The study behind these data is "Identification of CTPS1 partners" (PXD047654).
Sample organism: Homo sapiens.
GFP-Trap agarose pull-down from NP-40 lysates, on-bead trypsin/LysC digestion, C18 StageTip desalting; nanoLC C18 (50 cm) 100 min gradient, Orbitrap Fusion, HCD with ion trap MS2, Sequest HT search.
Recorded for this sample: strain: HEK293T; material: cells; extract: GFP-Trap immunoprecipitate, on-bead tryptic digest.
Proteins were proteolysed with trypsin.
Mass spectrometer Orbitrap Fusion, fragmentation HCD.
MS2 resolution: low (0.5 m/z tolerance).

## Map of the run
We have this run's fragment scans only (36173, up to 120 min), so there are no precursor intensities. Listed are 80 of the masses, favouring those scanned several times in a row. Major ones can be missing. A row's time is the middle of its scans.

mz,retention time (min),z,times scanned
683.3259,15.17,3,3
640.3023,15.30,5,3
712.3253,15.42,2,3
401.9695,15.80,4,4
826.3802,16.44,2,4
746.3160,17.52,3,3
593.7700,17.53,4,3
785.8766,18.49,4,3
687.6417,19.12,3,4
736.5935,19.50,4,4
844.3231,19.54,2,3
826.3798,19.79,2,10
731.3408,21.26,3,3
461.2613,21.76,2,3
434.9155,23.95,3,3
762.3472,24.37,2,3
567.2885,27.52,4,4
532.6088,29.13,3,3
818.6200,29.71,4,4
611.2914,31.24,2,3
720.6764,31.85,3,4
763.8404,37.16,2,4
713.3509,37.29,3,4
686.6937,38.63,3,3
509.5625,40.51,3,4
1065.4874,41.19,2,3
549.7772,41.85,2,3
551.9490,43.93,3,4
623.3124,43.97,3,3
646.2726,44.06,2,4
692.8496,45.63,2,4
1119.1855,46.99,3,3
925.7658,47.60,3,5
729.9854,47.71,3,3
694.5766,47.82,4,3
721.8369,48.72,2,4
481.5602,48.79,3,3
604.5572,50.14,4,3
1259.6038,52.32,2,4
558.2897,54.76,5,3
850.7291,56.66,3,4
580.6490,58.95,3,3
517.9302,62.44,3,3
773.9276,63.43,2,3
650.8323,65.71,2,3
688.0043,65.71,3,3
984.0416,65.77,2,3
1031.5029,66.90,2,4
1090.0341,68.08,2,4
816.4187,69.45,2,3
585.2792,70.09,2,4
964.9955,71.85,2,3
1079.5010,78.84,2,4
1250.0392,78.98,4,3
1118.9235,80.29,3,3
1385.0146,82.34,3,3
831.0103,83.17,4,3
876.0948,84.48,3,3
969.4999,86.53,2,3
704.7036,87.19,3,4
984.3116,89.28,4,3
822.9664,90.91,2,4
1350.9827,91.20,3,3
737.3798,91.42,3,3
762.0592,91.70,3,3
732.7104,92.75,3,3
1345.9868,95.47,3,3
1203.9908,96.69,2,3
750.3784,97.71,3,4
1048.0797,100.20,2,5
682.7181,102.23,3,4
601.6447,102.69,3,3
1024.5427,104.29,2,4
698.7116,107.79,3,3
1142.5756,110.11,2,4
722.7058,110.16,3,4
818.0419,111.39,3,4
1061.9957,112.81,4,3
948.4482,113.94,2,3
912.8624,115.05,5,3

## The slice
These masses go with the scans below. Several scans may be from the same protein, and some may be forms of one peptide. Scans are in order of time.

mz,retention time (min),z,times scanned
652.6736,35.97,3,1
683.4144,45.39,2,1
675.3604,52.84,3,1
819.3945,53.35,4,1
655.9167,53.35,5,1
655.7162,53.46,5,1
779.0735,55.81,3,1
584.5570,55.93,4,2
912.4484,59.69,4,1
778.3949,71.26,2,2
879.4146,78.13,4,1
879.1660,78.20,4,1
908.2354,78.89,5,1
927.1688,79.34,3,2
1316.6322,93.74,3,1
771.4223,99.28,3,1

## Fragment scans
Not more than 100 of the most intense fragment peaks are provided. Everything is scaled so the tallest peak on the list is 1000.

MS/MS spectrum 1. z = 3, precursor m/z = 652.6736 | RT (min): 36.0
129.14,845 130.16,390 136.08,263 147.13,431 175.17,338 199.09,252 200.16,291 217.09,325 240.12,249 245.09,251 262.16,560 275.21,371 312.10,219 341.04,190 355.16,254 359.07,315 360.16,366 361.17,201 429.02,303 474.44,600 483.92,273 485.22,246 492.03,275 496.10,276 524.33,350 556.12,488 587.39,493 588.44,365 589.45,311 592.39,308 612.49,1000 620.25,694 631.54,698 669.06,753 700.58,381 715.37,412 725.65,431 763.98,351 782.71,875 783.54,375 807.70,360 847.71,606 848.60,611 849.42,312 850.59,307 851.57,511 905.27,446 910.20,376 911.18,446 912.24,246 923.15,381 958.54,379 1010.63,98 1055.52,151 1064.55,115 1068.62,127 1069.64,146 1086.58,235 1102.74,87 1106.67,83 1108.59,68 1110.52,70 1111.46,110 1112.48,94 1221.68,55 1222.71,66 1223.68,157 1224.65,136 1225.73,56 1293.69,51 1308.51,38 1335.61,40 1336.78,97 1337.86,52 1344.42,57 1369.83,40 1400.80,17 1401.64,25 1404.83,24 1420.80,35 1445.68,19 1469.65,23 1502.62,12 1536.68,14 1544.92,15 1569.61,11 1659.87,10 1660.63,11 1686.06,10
Rank 1: M[Oxidation]NMNILHQEELIAQKK (99%)
Protein: SURP and G-patch domain-containing protein 1 (SUGP1, Q8IWZ8)
Annotated peaks:
- 612.49: y(10)^2+
- 782.71: y(13)^2+
- 129.14: y(1)-18
- 669.06: y(11)^2+
- 620.25: b(5)
- 474.44: y(4)
- 262.16: b(2)
- 587.39: y(5)
- 905.27: y(15)^2+ or b(15)^2+
- 725.65: y(12)^2+
- 147.13: y(1)
- 715.37: b(6)-18
- 700.58: y(6)
- 958.54: y(8)
- 275.21: y(2)
- 483.92: y(12)^3+
- 245.09: b(2)-17
- 1086.58: y(9)
- 1223.68: y(10)
- 1069.64: y(9)-17
- 1224.65: y(10) iso1
- 1068.62: y(9)-18
- 1336.78: y(11)
- 1110.52: b(9)-17
- 1337.86: y(11) iso1
- 1369.83: b(11)

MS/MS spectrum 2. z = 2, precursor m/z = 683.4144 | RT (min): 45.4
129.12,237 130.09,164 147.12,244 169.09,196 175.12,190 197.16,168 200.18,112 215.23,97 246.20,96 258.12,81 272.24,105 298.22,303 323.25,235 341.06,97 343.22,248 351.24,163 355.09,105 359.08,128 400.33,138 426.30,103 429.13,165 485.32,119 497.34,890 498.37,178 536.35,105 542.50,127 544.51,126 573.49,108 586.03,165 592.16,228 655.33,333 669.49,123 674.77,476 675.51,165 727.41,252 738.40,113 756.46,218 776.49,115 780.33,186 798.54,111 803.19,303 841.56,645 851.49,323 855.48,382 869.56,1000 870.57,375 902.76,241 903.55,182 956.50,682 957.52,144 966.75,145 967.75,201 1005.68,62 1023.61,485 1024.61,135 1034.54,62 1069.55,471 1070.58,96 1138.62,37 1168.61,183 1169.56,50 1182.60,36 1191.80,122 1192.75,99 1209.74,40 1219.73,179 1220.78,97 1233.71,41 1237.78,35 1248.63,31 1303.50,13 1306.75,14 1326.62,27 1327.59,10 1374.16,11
Rank 1: RTGLGLASLPGPVK (99%)
Protein: SURP and G-patch domain-containing protein 1 (SUGP1, Q8IWZ8)
Annotated peaks:
- 869.56: b(9)
- 497.34: y(5)
- 1023.61: b(11)
- 674.77: precursor-18^2+
- 870.57: b(9) iso1
- 851.49: b(9)-18
- 298.22: b(3)-17
- 343.22: y(3)
- 147.12: y(1)
- 129.12: a(1) or y(1)-18
- 756.46: b(8)
- 1219.73: b(13)
- 498.37: y(5) iso1
- 400.33: y(4) or a(4)
- 1024.61: b(11) iso1
- 669.49: b(7)
- 485.32: b(5)
- 738.40: b(8)-18
- 1220.78: b(13) iso1
- 246.20: y(2)
- 258.12: b(2)
- 1034.54: y(11)-17
- 1005.68: b(11)-18
- 1209.74: y(13)

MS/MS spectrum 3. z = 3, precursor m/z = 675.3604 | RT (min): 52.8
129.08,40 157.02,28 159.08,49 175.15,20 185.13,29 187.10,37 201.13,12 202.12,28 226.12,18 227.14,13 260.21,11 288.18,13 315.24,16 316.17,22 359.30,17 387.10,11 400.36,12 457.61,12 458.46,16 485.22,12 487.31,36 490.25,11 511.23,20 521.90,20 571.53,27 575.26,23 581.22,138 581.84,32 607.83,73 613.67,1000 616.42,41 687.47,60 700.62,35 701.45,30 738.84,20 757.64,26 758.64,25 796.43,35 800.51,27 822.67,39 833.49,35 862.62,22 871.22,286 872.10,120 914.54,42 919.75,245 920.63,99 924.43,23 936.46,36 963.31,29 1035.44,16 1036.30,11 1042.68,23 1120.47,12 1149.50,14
Rank 1: VSPPEDEEVKNLAEKLAR (99%)
Protein: SURP and G-patch domain-containing protein 1 (SUGP1, Q8IWZ8)
Annotated peaks:
- 613.67: y(16)^3+
- 871.22: y(15)^2+
- 919.75: y(16)^2+
- 581.22: y(15)^3+
- 687.47: y(6)
- 159.08: a(2)
- 914.54: y(8)
- 616.42: y(5)
- 822.67: y(14)^2+
- 187.10: b(2)
- 487.31: y(4)
- 700.62: y(12)^2+
- 833.49: b(15)^2+
- 157.02: y(1)-18
- 571.53: y(10)^2+
- 800.51: y(7)
- 1042.68: y(9)
- 175.15: y(1)

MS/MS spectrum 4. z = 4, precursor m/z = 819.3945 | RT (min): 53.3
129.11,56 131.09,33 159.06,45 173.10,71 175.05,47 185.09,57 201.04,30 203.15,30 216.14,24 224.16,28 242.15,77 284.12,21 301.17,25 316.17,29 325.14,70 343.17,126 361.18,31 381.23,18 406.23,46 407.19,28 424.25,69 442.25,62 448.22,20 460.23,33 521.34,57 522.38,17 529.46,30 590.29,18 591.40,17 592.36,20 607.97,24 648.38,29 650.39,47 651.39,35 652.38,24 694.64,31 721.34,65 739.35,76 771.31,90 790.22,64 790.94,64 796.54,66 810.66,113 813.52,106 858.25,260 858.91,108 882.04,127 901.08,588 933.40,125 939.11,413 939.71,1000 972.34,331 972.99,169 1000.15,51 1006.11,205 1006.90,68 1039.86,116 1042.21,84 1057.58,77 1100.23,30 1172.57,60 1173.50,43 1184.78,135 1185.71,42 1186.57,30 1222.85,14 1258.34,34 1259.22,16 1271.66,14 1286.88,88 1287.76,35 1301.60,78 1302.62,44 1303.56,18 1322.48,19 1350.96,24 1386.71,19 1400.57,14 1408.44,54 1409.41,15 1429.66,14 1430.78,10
Rank 1: GTTTVDGAGFGIDRPAELSKEDDEYEAFRK (99%)
Protein: SURP and G-patch domain-containing protein 1 (SUGP1, Q8IWZ8)
Annotated peaks:
- 901.08: y(24)^3+
- 939.11: y(25)^3+
- 972.34: y(26)^3+
- 858.25: y(22)^3+
- 1006.11: y(27)^3+
- 1184.78: y(20)^2+
- 882.04: y(23)^3+
- 343.17: b(4)-18
- 933.40: y(25)-18^3+
- 1039.86: y(28)^3+
- 813.52: y(6)
- 771.31: y(19)^3+
- 1286.88: y(22)^2+
- 1042.21: y(17)^2+
- 1301.60: y(10)
- 1057.58: y(8)
- 242.15: b(3)-18
- 796.54: y(6)-17
- 442.25: b(5)-18
- 1172.57: y(9)
- 521.34: y(4)
- 129.11: y(1)-18
- 1408.44: y(25)^2+
- 650.39: y(5)
- 159.06: b(2)
- 1302.62: y(10) iso1
- 1173.50: y(9) iso1
- 1258.34: y(21)^2+
- 460.23: b(5)
- 361.18: b(4)
- 529.46: y(8)^2+
- 1350.96: y(24)^2+
- 522.38: y(4) iso1

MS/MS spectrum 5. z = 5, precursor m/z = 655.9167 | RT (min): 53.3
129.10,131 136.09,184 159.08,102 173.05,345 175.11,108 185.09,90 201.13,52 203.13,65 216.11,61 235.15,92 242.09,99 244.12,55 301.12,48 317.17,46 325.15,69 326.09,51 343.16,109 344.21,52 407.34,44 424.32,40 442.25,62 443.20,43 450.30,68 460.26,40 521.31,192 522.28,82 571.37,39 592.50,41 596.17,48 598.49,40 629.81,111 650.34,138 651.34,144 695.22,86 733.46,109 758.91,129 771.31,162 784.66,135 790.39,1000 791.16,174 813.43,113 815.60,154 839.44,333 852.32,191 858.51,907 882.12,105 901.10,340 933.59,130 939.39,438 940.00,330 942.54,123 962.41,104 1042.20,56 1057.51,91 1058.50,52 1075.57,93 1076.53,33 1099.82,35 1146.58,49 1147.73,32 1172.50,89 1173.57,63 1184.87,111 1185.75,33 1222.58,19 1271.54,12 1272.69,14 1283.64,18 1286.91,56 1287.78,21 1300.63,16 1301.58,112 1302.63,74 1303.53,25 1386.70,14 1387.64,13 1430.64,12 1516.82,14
Rank 1: GTTTVDGAGFGIDRPAELSKEDDEYEAFRK selected as M+1 (99%)
Protein: SURP and G-patch domain-containing protein 1 (SUGP1, Q8IWZ8)
Annotated peaks:
- 790.39: y(20)^3+
- 858.51: y(22)^3+
- 939.39: y(25)^3+
- 901.10: y(24)^3+
- 839.44: y(21)^3+
- 521.31: y(4)
- 136.09: Imm-Y
- 771.31: y(19)^3+
- 815.60: y(13)^2+ or b(24)-18^3+
- 651.34: y(10)^2+
- 650.34: y(5)
- 129.10: y(1)-18
- 758.91: b(16)^2+ or y(12)^2+
- 942.54: y(7)
- 813.43: y(6)
- 1301.58: y(10)
- 1184.87: y(20)^2+
- 733.46: y(18)^3+
- 343.16: b(4)-18
- 882.12: y(23)^3+
- 159.08: b(2)
- 242.09: b(3)-18
- 1057.51: y(8)
- 1172.50: y(9)
- 695.22: y(17)^3+
- 522.28: y(4) iso1
- 1302.63: y(10) iso1
- 450.30: y(3)
- 1173.57: y(9) iso1
- 442.25: b(5)-18
- 1286.91: y(22)^2+
- 1042.20: y(17)^2+
- 1058.50: y(8) iso1
- 407.34: y(6)^2+
- 460.26: b(5)
- 1099.82: y(18)^2+

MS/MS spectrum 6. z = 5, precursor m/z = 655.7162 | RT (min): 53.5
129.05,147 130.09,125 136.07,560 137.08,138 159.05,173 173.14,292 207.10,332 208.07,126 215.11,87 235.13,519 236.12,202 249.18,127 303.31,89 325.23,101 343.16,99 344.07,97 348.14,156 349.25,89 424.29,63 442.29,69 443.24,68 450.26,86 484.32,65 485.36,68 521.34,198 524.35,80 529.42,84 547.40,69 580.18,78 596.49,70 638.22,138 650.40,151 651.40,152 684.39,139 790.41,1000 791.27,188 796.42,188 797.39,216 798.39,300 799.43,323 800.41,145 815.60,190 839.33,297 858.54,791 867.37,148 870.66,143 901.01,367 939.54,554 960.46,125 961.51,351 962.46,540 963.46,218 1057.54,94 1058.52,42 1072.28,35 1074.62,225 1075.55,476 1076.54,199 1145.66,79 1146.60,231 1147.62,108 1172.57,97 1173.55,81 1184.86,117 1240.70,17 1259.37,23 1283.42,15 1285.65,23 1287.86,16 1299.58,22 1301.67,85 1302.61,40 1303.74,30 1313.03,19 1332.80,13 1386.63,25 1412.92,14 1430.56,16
The same neutral mass as scan 4, at another charge and at about the same time. The peaks in common include scan 4's y(8), y(8)^2+, y(9), y(10), y(20)^2+, y(22)^3+, y(24)^3+ and y(25)^3+.
Rank 1: GTTTVDGAGFGIDRPAELSKEDDEYEAFRK (99%)
Protein: SURP and G-patch domain-containing protein 1 (SUGP1, Q8IWZ8)
Annotated peaks:
- 790.41: y(20)^3+
- 858.54: y(22)^3+
- 136.07: Imm-Y
- 939.54: y(25)^3+
- 901.01: y(24)^3+
- 839.33: y(21)^3+
- 521.34: y(4)
- 815.60: y(13)^2+ or b(24)-18^3+
- 796.42: y(6)-17
- 159.05: b(2)
- 651.40: y(10)^2+
- 650.40: y(5)
- 129.05: y(1)-18
- 1184.86: y(20)^2+
- 343.16: b(4)-18
- 1172.57: y(9)
- 1057.54: y(8)
- 303.31: y(2)
- 450.26: y(3)
- 1301.67: y(10)
- 529.42: y(8)^2+
- 1173.55: y(9) iso1
- 547.40: a(6)
- 442.29: b(5)-18
- 1058.52: y(8) iso1
- 1302.61: y(10) iso1

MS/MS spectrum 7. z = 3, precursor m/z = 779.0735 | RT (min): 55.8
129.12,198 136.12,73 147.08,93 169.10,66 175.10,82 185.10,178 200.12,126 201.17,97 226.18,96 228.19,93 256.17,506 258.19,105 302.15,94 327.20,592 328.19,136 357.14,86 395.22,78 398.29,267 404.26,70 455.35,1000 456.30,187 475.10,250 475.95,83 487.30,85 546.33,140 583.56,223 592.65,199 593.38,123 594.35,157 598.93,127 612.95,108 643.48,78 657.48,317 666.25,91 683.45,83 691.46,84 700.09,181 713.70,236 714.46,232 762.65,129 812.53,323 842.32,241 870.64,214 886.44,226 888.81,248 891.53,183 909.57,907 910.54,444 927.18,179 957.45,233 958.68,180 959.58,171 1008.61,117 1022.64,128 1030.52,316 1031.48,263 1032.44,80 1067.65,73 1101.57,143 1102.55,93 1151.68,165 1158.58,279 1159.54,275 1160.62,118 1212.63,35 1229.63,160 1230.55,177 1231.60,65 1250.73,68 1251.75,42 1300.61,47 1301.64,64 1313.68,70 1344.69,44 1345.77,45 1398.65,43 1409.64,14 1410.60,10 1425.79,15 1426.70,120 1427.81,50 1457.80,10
Rank 1: SRWGPEEDKVELPPAELVQR (99%)
Protein: SURP and G-patch domain-containing protein 1 (SUGP1, Q8IWZ8)
Annotated peaks:
- 455.35: y(8)^2+
- 909.57: y(8)
- 910.54: y(8) iso1
- 812.53: y(7)
- 657.48: b(11)^2+
- 842.32: b(7)
- 957.45: b(8)
- 891.53: y(8)-18
- 1151.68: y(10)
- 762.65: b(13)^2+
- 1022.64: y(9)
- 1426.70: b(12)
- 258.19: y(4)^2+
- 226.18: b(2)-18
- 357.14: b(6)^2+
- 487.30: b(4)
- 175.10: y(1)
- 1067.65: b(9)-18
- 1313.68: b(11)
- 1250.73: y(11)
- 1427.81: b(12) iso1
- 1251.75: y(11) iso1

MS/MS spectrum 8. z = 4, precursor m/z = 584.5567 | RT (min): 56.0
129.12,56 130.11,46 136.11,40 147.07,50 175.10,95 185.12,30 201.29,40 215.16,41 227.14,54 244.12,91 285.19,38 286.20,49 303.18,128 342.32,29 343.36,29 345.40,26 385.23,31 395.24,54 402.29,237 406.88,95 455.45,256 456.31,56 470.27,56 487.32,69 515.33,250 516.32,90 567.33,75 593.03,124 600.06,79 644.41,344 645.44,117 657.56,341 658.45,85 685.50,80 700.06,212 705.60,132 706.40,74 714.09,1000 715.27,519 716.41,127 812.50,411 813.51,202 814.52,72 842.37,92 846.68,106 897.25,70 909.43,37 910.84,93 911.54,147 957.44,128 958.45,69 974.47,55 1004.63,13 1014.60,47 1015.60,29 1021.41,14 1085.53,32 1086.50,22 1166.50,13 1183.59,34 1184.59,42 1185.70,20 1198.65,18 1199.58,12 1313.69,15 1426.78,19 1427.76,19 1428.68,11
The same neutral mass as scan 7, in a different charge state and at about the same time. The peaks in common include scan 7's b(8), b(11), b(11)^2+, b(12), y(1), y(7), y(8) and y(8)^2+.
Rank 1: SRWGPEEDKVELPPAELVQR (99%)
Protein: SURP and G-patch domain-containing protein 1 (SUGP1, Q8IWZ8)
Annotated peaks:
- 714.09: b(12)^2+
- 812.50: y(7)
- 644.41: y(5)
- 657.56: b(11)^2+
- 455.45: y(8)^2+
- 515.33: y(4)
- 402.29: y(3)
- 813.51: y(7) iso1
- 957.44: b(8)
- 303.18: y(2)
- 593.03: b(10)^2+
- 645.44: y(5) iso1
- 846.68: b(15)^2+
- 175.10: y(1)
- 406.88: y(7)^2+
- 910.84: b(16)^2+
- 842.37: b(7)
- 244.12: b(2)
- 516.32: y(4) iso1
- 487.32: b(4)
- 227.14: b(2)-17
- 286.20: y(2)-17
- 1184.59: b(10)
- 285.19: y(2)-18
- 909.43: y(8)
- 1085.53: b(9)
- 385.23: y(3)-17
- 1086.50: b(9) iso1
- 1185.70: b(10) iso1
- 1426.78: b(12)
- 1427.76: b(12) iso1
- 1313.69: b(11)

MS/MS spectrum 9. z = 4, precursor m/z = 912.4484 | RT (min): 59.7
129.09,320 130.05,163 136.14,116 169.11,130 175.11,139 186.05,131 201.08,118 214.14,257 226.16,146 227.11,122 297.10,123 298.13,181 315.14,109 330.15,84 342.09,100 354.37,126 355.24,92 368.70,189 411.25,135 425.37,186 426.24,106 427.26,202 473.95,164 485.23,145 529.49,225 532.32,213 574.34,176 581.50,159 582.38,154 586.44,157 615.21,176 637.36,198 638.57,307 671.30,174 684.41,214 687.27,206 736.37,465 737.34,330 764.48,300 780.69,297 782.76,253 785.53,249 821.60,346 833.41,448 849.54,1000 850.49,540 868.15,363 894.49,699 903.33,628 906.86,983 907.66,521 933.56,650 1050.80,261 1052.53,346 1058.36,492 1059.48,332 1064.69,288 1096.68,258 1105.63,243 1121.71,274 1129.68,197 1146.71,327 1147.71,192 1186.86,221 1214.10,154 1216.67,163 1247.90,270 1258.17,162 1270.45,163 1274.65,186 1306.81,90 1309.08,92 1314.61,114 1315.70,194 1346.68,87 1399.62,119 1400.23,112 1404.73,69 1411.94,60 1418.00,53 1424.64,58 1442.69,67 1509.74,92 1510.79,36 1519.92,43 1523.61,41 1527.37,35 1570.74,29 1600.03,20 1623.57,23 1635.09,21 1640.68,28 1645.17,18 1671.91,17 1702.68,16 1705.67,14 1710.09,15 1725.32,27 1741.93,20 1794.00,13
Rank 1: LRHTEVLPAEEEN[Deamidated]DSLGADGTHGAGAMESAAGVLIK (55%) / LR[Deamidated]HTEVLPAEEENDSLGADGTHGAGAMESAAGVLIK (10%) / LRHTEVLPAEEENDSLGADGTHGAGAMESAAGVLIK selected as M+1 (5%)
Protein: Enhancer of mRNA-decapping protein 4 (EDC4, Q6P2E9), if the peptide is right
Annotated peaks (first sequence):
- 849.54: b(7)
- 906.86: y(20)^2+
- 933.56: y(29)^3+
- 850.49: b(7) iso1
- 736.37: b(6)
- 821.60: a(7)
- 1146.71: y(12) or b(10)
- 129.09: y(1)-18
- 638.57: b(11)^2+
- 1064.69: y(23)^2+
- 785.53: y(17)^2+ or y(25)-18^3+
- 529.49: y(5)
- 1186.86: y(25)^2+
- 637.36: b(5)
- 1129.68: b(10)-17 or y(12)-17
- 368.70: b(6)^2+
- 1274.65: y(14)
- 425.37: b(7)^2+
- 671.30: y(7)
- 473.95: b(8)^2+
- 1399.62: y(29)^2+
- 1404.73: b(12)
- 1411.94: y(15)
- 1519.92: b(13)
- 1570.74: y(32)^2+
- 1635.09: b(14)

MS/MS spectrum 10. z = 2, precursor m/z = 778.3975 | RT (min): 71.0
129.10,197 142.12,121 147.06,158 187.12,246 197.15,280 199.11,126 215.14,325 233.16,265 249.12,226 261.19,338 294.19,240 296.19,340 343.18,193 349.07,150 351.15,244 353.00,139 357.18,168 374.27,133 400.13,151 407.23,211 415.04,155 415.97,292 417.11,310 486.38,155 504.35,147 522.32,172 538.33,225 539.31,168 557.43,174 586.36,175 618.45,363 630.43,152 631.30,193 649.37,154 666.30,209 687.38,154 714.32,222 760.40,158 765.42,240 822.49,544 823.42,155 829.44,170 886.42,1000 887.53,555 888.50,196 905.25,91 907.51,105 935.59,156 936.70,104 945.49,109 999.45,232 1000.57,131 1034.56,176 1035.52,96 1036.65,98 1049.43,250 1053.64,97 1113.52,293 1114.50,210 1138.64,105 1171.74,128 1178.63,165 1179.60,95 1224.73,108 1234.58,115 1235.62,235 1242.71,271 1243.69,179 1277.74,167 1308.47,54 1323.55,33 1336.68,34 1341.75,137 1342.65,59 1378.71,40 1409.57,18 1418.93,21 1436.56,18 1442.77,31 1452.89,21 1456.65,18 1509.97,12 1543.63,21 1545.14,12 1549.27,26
Rank 1: LTVENIGYQMLM[Oxidation]K (98%)
Protein: SURP and G-patch domain-containing protein 1 (SUGP1, Q8IWZ8)
Annotated peaks:
- 886.42: y(7)
- 887.53: y(7) iso1
- 296.19: b(3)-18
- 215.14: b(2)
- 1113.52: y(9)
- 197.15: b(2)-18
- 1242.71: y(10)
- 187.12: a(2)
- 294.19: y(2)
- 999.45: y(8)
- 538.33: y(4)
- 407.23: y(3)
- 1114.50: y(9) iso1
- 666.30: y(5)
- 129.10: y(1)-18
- 1243.69: y(10) iso1
- 557.43: b(5) or y(9)^2+
- 829.44: y(6)
- 147.06: y(1)
- 1341.75: y(11)
- 1000.57: y(8) iso1
- 1342.65: y(11) iso1
- 1323.55: y(11)-18
- 1442.77: y(12)
- 1409.57: b(12)

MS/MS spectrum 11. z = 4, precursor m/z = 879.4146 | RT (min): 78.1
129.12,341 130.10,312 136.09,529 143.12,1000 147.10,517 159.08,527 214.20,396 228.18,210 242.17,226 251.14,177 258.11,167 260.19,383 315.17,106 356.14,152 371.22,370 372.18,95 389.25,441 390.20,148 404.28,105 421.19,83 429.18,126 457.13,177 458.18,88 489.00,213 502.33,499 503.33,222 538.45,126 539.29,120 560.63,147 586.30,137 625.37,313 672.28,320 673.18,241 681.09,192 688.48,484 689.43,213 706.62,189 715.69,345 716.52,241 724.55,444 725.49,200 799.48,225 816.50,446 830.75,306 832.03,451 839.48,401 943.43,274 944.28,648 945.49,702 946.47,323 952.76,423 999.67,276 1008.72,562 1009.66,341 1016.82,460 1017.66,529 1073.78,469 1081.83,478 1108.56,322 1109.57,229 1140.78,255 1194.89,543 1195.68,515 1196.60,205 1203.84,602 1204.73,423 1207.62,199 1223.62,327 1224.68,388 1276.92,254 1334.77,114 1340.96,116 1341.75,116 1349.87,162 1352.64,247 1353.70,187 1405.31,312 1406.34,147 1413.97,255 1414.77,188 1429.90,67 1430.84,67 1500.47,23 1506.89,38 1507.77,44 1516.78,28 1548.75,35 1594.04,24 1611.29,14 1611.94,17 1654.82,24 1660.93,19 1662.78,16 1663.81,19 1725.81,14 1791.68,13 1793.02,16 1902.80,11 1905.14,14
Rank 1: Q[Deamidated]LPVAHRPSVFQSPDEDEEEDYEQWLEIK (45%) / QLPVAHRPSVFQ[Deamidated]SPDEDEEEDYEQWLEIK (20%) / QLPVAHRPSVFQSPDEDEEEDYEQWLEIK selected as M+1 (20%)
Protein: SURP and G-patch domain-containing protein 1 (SUGP1, Q8IWZ8)
Annotated peaks (first sequence):
- 945.49: y(7)
- 1203.84: b(21)^2+
- 1008.72: b(18)-18^2+
- 136.09: Imm-Y
- 1017.66: b(18)^2+
- 159.08: Imm-W
- 147.10: y(1)
- 502.33: y(4)
- 688.48: y(5)
- 1081.83: b(19)^2+
- 816.50: y(6)
- 389.25: y(3)
- 952.76: b(17)^2+
- 260.19: y(2)
- 129.12: y(1)-18
- 1223.62: y(9)
- 946.47: y(7) iso1
- 1108.56: y(8)
- 1405.31: b(24)-18^2+
- 830.75: b(15)^2+
- 943.43: b(24)^3+
- 1413.97: b(24)^2+
- 1352.64: y(10)
- 1109.57: y(8) iso1
- 242.17: y(2)-18
- 799.48: y(6)-17
- 503.33: y(4) iso1
- 689.43: y(5) iso1
- 1353.70: y(10) iso1
- 390.20: y(3) iso1
- 421.19: b(4)-18
- 1430.84: b(13)-18
- 1660.93: b(15)
- 1725.81: y(13)

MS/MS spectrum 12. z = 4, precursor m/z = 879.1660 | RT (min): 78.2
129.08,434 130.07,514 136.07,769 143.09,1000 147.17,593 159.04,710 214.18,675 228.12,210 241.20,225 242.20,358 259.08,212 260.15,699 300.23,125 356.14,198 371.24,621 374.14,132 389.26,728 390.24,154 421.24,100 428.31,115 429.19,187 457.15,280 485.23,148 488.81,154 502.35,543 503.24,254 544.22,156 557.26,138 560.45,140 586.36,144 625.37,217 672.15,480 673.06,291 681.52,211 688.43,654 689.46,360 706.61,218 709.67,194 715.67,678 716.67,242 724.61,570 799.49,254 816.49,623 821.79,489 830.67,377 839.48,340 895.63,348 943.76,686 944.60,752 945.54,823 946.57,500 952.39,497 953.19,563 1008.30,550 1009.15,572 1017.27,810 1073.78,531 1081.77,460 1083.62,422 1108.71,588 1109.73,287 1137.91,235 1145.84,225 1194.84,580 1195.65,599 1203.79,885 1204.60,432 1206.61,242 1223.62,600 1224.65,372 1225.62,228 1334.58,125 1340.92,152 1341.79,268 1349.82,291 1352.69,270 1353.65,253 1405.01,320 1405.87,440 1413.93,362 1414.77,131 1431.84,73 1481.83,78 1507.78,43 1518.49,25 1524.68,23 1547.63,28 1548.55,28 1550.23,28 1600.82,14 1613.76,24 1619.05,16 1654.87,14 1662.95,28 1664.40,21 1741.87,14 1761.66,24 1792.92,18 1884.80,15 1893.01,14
Rank 1: QLPVAHRPSVFQSPDEDEEEDYEQWLEIK (98%)
Protein: SURP and G-patch domain-containing protein 1 (SUGP1, Q8IWZ8)
Annotated peaks:
- 1203.79: b(21)^2+
- 945.54: y(7)
- 1017.27: b(18)^2+
- 136.07: Imm-Y
- 389.26: y(3)
- 159.04: Imm-W
- 260.15: y(2)
- 214.18: a(2)
- 688.43: y(5)
- 816.49: y(6)
- 1223.62: y(9)
- 147.17: y(1)
- 1108.71: y(8)
- 724.61: b(13)^2+
- 502.35: y(4)
- 946.57: y(7) iso1
- 952.39: b(17)^2+
- 1081.77: b(19)^2+
- 129.08: y(1)-18
- 830.67: b(15)^2+
- 1224.65: y(9) iso1
- 1413.93: b(24)^2+
- 689.46: y(5) iso1
- 242.20: b(2)
- 1349.82: b(23)^2+
- 1109.73: y(8) iso1
- 1352.69: y(10)
- 799.49: y(6)-17
- 1353.65: y(10) iso1
- 1145.84: b(20)^2+
- 390.24: y(3) iso1
- 1334.58: y(10)-18
- 421.24: b(4)-17
- 1481.83: y(11)

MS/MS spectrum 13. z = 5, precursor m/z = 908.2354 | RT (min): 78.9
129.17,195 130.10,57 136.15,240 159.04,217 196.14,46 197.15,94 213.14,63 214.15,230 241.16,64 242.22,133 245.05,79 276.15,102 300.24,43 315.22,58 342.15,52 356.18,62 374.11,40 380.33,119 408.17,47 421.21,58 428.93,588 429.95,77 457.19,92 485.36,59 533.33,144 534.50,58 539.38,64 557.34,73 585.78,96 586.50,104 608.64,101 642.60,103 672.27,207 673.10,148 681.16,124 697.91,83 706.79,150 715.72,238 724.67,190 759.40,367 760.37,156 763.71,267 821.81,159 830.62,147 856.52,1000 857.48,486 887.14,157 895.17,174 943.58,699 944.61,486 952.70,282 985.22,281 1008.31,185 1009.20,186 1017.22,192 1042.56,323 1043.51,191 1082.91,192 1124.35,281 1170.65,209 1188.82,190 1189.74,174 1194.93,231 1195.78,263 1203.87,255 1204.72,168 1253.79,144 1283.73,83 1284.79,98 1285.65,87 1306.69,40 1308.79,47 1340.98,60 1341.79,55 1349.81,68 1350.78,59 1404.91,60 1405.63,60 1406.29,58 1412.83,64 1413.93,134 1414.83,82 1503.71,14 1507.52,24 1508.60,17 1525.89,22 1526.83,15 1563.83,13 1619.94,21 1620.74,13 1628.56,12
Compared with scan 12, this peptide measures about 1023.51 Da heavier. Shared peaks include scan 12's b(2), b(13)^2+, b(15)^2+, b(17)^2+, b(18)^2+, b(21)^2+, b(23)^2+ and b(24)^2+. Shifted by that mass: that scan's y(1) to 1170.65 (y(11) here), y(2) to 1283.73 (y(12) here), y(3) to 1412.83 (y(13) here), y(4) to 1525.89 (y(14) here).
Rank 1: QLPVAHRPSVFQSPDEDEEEDYEQWLEIKVSPPEGAETR (99%)
Protein: SURP and G-patch domain-containing protein 1 (SUGP1, Q8IWZ8)
Annotated peaks:
- 856.52: y(8)
- 943.58: y(9)
- 428.93: y(8)^2+
- 944.61: y(9) iso1
- 857.48: y(8) iso1
- 759.40: y(7)
- 1042.56: y(10)
- 952.70: b(17)^2+
- 985.22: y(17)^2+
- 1124.35: y(19)^2+
- 1203.87: b(21)^2+
- 136.15: Imm-Y
- 214.15: a(2)
- 159.04: Imm-W
- 1170.65: y(11)
- 1017.22: b(18)^2+
- 1043.51: y(10) iso1
- 724.67: b(13)^2+
- 1188.82: y(20)^2+
- 895.17: b(16)^2+
- 760.37: y(7) iso1
- 830.62: b(15)^2+
- 533.33: y(5)
- 1413.93: b(24)^2+
- 242.22: b(2)
- 681.16: b(12)^2+
- 380.33: y(7)^2+
- 642.60: y(12)^2+
- 276.15: y(2)
- 585.78: y(11)^2+
- 1283.73: y(12)
- 1349.81: b(23)^2+
- 1412.83: y(13)
- 534.50: y(5) iso1
- 421.21: b(4)-17
- 1308.79: y(22)-18^2+
- 1525.89: y(14)

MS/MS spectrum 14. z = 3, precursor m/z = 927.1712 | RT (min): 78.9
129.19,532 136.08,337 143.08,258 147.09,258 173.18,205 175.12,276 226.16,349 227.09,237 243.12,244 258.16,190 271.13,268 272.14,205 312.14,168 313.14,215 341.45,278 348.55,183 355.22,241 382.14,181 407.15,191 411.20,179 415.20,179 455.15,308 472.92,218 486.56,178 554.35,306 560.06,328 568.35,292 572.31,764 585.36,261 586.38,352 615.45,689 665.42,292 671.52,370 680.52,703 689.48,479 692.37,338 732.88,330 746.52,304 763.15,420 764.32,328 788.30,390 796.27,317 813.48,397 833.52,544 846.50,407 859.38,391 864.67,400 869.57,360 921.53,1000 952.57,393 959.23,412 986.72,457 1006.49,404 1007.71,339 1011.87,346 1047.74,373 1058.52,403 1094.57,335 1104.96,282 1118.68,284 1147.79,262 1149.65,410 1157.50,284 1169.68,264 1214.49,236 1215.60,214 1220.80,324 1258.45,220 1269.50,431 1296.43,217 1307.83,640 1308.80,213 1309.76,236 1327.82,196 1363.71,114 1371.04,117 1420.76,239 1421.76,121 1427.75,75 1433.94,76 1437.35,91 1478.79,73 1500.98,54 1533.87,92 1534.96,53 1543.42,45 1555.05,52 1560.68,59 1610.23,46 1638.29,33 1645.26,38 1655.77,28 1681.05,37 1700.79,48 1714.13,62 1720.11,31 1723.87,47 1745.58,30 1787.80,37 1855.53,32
Rank 1: QNPKDIHTLAQLISAYSLVDPEKAK (98%)
Protein: Signal recognition particle subunit SRP72 (SRP72, O76094)
Annotated peaks:
- 921.53: precursor-18^3+
- 572.31: y(5)
- 680.52: b(12)^2+
- 1307.83: y(12)
- 833.52: b(7)
- 129.19: y(1)-18
- 986.72: y(9)
- 1269.50: y(23)^2+
- 1149.65: y(10)
- 1047.74: b(9)
- 136.08: Imm-Y
- 560.06: b(10)^2+
- 1220.80: y(11)
- 1118.68: b(10)
- 1104.96: b(20)^2+
- 1147.79: y(21)-18^2+
- 147.09: y(1)
- 243.12: b(2)
- 1420.76: y(13)
- 1308.80: y(12) iso1
- 312.14: a(3)
- 1421.76: y(13) iso1
- 1533.87: y(14)
- 1534.96: y(14) iso1

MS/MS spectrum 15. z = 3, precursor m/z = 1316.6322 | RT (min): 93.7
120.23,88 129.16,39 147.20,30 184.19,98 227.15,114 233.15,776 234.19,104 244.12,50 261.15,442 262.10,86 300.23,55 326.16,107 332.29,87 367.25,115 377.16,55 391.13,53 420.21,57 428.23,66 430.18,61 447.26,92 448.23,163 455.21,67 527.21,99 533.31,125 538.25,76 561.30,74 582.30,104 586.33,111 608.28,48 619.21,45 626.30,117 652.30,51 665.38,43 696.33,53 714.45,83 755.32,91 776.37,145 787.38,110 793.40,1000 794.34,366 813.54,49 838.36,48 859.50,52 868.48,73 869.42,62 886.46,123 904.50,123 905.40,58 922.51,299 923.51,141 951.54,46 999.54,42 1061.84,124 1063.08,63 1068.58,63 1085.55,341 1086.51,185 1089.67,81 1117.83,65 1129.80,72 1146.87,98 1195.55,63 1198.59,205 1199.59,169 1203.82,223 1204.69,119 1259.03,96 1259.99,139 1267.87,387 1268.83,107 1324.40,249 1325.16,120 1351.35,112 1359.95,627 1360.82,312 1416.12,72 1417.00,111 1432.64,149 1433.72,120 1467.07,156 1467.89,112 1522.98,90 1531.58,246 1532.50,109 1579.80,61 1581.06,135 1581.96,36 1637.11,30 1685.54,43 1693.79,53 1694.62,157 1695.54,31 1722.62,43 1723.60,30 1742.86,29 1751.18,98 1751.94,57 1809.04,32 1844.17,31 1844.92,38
Rank 1: FIADGGPEVETIALQNN[Deamidated]RENQAFSFLYEPNSQGYK (30%) / FIADGGPEVETIALQNNREN[Deamidated]QAFSFLYEPNSQGYK (20%) / FIADGGPEVETIALQN[Deamidated]NRENQAFSFLYEPNSQGYK (15%) / FIADGGPEVETIALQNNRENQ[Deamidated]AFSFLYEPNSQGYK (15%)
Protein: SURP and G-patch domain-containing protein 1 (SUGP1, Q8IWZ8), if the peptide is right
Annotated peaks (first sequence):
- 793.40: y(7)
- 233.15: a(2)
- 1359.95: y(23)^2+
- 261.15: b(2)
- 1267.87: y(34)^3+ or y(21)^2+
- 794.34: y(7) iso1
- 1085.55: y(9)
- 922.51: y(8)
- 1531.58: y(26)^2+
- 1198.59: y(10)
- 1086.51: y(9) iso1
- 1199.59: y(10) iso1
- 1694.62: y(29)^2+
- 1467.07: y(25)^2+
- 1432.64: y(12)
- 776.37: y(7)-17
- 923.51: y(8) iso1
- 533.31: a(6)
- 886.46: b(9)
- 904.50: y(8)-18
- 1433.72: y(12) iso1
- 367.25: y(3)
- 1351.35: y(23)-18^2+
- 1417.00: y(24)^2+
- 787.38: b(8)
- 582.30: y(5)
- 1751.18: y(31)^2+
- 184.19: y(3)^2+
- 1146.87: y(19)^2+
- 1259.03: b(23)^2+ or y(21)-18^2+
- 447.26: b(4)
- 1522.98: y(26)-18^2+
- 332.29: b(3)
- 1089.67: y(18)^2+
- 561.30: b(6)
- 868.48: b(9)-18
- 1579.80: y(13)
- 696.33: y(6)
- 129.16: y(1)-18
- 1809.04: y(32)^2+
- 147.20: y(1)

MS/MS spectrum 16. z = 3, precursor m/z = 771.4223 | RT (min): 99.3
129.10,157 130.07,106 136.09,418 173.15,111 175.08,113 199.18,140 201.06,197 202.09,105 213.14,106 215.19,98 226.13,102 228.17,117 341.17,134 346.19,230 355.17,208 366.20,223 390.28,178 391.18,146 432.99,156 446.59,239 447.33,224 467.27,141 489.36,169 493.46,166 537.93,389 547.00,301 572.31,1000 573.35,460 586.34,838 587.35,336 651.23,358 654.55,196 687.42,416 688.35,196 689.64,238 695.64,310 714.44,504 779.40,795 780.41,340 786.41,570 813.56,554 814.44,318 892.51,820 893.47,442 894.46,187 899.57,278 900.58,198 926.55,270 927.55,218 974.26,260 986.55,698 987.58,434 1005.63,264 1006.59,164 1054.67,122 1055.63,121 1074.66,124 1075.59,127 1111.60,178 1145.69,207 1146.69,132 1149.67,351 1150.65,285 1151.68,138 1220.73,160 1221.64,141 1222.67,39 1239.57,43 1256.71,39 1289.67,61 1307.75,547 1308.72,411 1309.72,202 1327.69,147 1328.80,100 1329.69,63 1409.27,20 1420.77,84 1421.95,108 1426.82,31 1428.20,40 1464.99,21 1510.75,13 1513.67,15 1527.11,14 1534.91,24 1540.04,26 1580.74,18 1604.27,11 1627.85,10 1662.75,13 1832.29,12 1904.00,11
Against scan 14, this peptide measures about 467.25 Da lighter. Recurring here: that scan's y(5), y(9), y(10), y(11), y(12) and y(13). Shifted by that mass: scan 14's b(7) to 366.20 (b(3) here), b(10) to 651.23 (b(6) here).
Rank 1: DIHTLAQLISAYSLVDPEKAK (99%)
Protein: Signal recognition particle subunit SRP72 (SRP72, O76094)
Annotated peaks:
- 572.31: y(5)
- 892.51: b(8)
- 779.40: b(7)
- 986.55: y(9)
- 786.41: y(7)
- 813.56: b(15)^2+
- 1307.75: y(12)
- 573.35: y(5) iso1
- 893.47: b(8) iso1
- 987.58: y(9) iso1
- 136.09: Imm-Y
- 687.42: y(6)
- 1308.72: y(12) iso1
- 537.93: b(10)-18^2+
- 651.23: b(6)
- 1149.67: y(10)
- 780.41: b(7) iso1
- 695.64: y(19)^3+
- 547.00: b(10)^2+
- 1150.65: y(10) iso1
- 899.57: y(8)
- 1005.63: b(9)
- 974.26: y(18)^2+
- 346.19: y(3)
- 366.20: b(3)
- 1145.69: b(11)-18
- 900.58: y(8) iso1
- 201.06: a(2) or y(2)-17
- 654.55: y(12)^2+
- 688.35: y(6) iso1
- 390.28: b(7)^2+
- 1006.59: b(9) iso1
- 1220.73: y(11)
- 129.10: y(1)-18
- 467.27: b(4)
- 1221.64: y(11) iso1
- 1146.69: b(11)-18 iso1
- 1074.66: b(20)-18^2+ or b(10)-18
- 1420.77: y(13)
- 1289.67: y(12)-18

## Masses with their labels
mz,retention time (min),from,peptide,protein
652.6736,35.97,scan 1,M[Oxidation]NMNILHQEELIAQKK,SUGP1
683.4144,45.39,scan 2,RTGLGLASLPGPVK,SUGP1
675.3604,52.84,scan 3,VSPPEDEEVKNLAEKLAR,SUGP1
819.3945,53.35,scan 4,GTTTVDGAGFGIDRPAELSKEDDEYEAFRK,SUGP1
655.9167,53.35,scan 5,GTTTVDGAGFGIDRPAELSKEDDEYEAFRK selected as M+1,SUGP1
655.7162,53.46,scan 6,GTTTVDGAGFGIDRPAELSKEDDEYEAFRK,SUGP1
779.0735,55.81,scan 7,SRWGPEEDKVELPPAELVQR,SUGP1
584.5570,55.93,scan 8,SRWGPEEDKVELPPAELVQR,SUGP1
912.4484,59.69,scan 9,LRHTEVLPAEEEN[Deamidated]DSLGADGTHGAGAMESAAGVLIK (uncertain),"EDC4, if the peptide is right"
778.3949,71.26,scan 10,LTVENIGYQMLM[Oxidation]K,SUGP1
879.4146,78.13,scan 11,Q[Deamidated]LPVAHRPSVFQSPDEDEEEDYEQWLEIK (modification uncertain),SUGP1
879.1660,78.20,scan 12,QLPVAHRPSVFQSPDEDEEEDYEQWLEIK,SUGP1
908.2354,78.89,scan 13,QLPVAHRPSVFQSPDEDEEEDYEQWLEIKVSPPEGAETR,SUGP1
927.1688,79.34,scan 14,QNPKDIHTLAQLISAYSLVDPEKAK,SRP72
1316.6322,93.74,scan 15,FIADGGPEVETIALQNN[Deamidated]RENQAFSFLYEPNSQGYK (only a guess),"SUGP1, if the peptide is right"
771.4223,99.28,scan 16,DIHTLAQLISAYSLVDPEKAK,SRP72

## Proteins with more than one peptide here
- Scans 1, 2, 3, 4, 5, 6, 7, 8, 10, 11, 12 and 13: 8 peptides of SURP and G-patch domain-containing protein 1 (SUGP1, Q8IWZ8). These scans cover residues 28-43, 131-144, 151-189, 255-272, 385-404, 560-572 and 595-624 of its 645 residues. Scan 15 may belong here too.
- Scans 14 and 16: 2 peptides of Signal recognition particle subunit SRP72 (SRP72, O76094). These scans cover residues 476-500 of its 671 residues.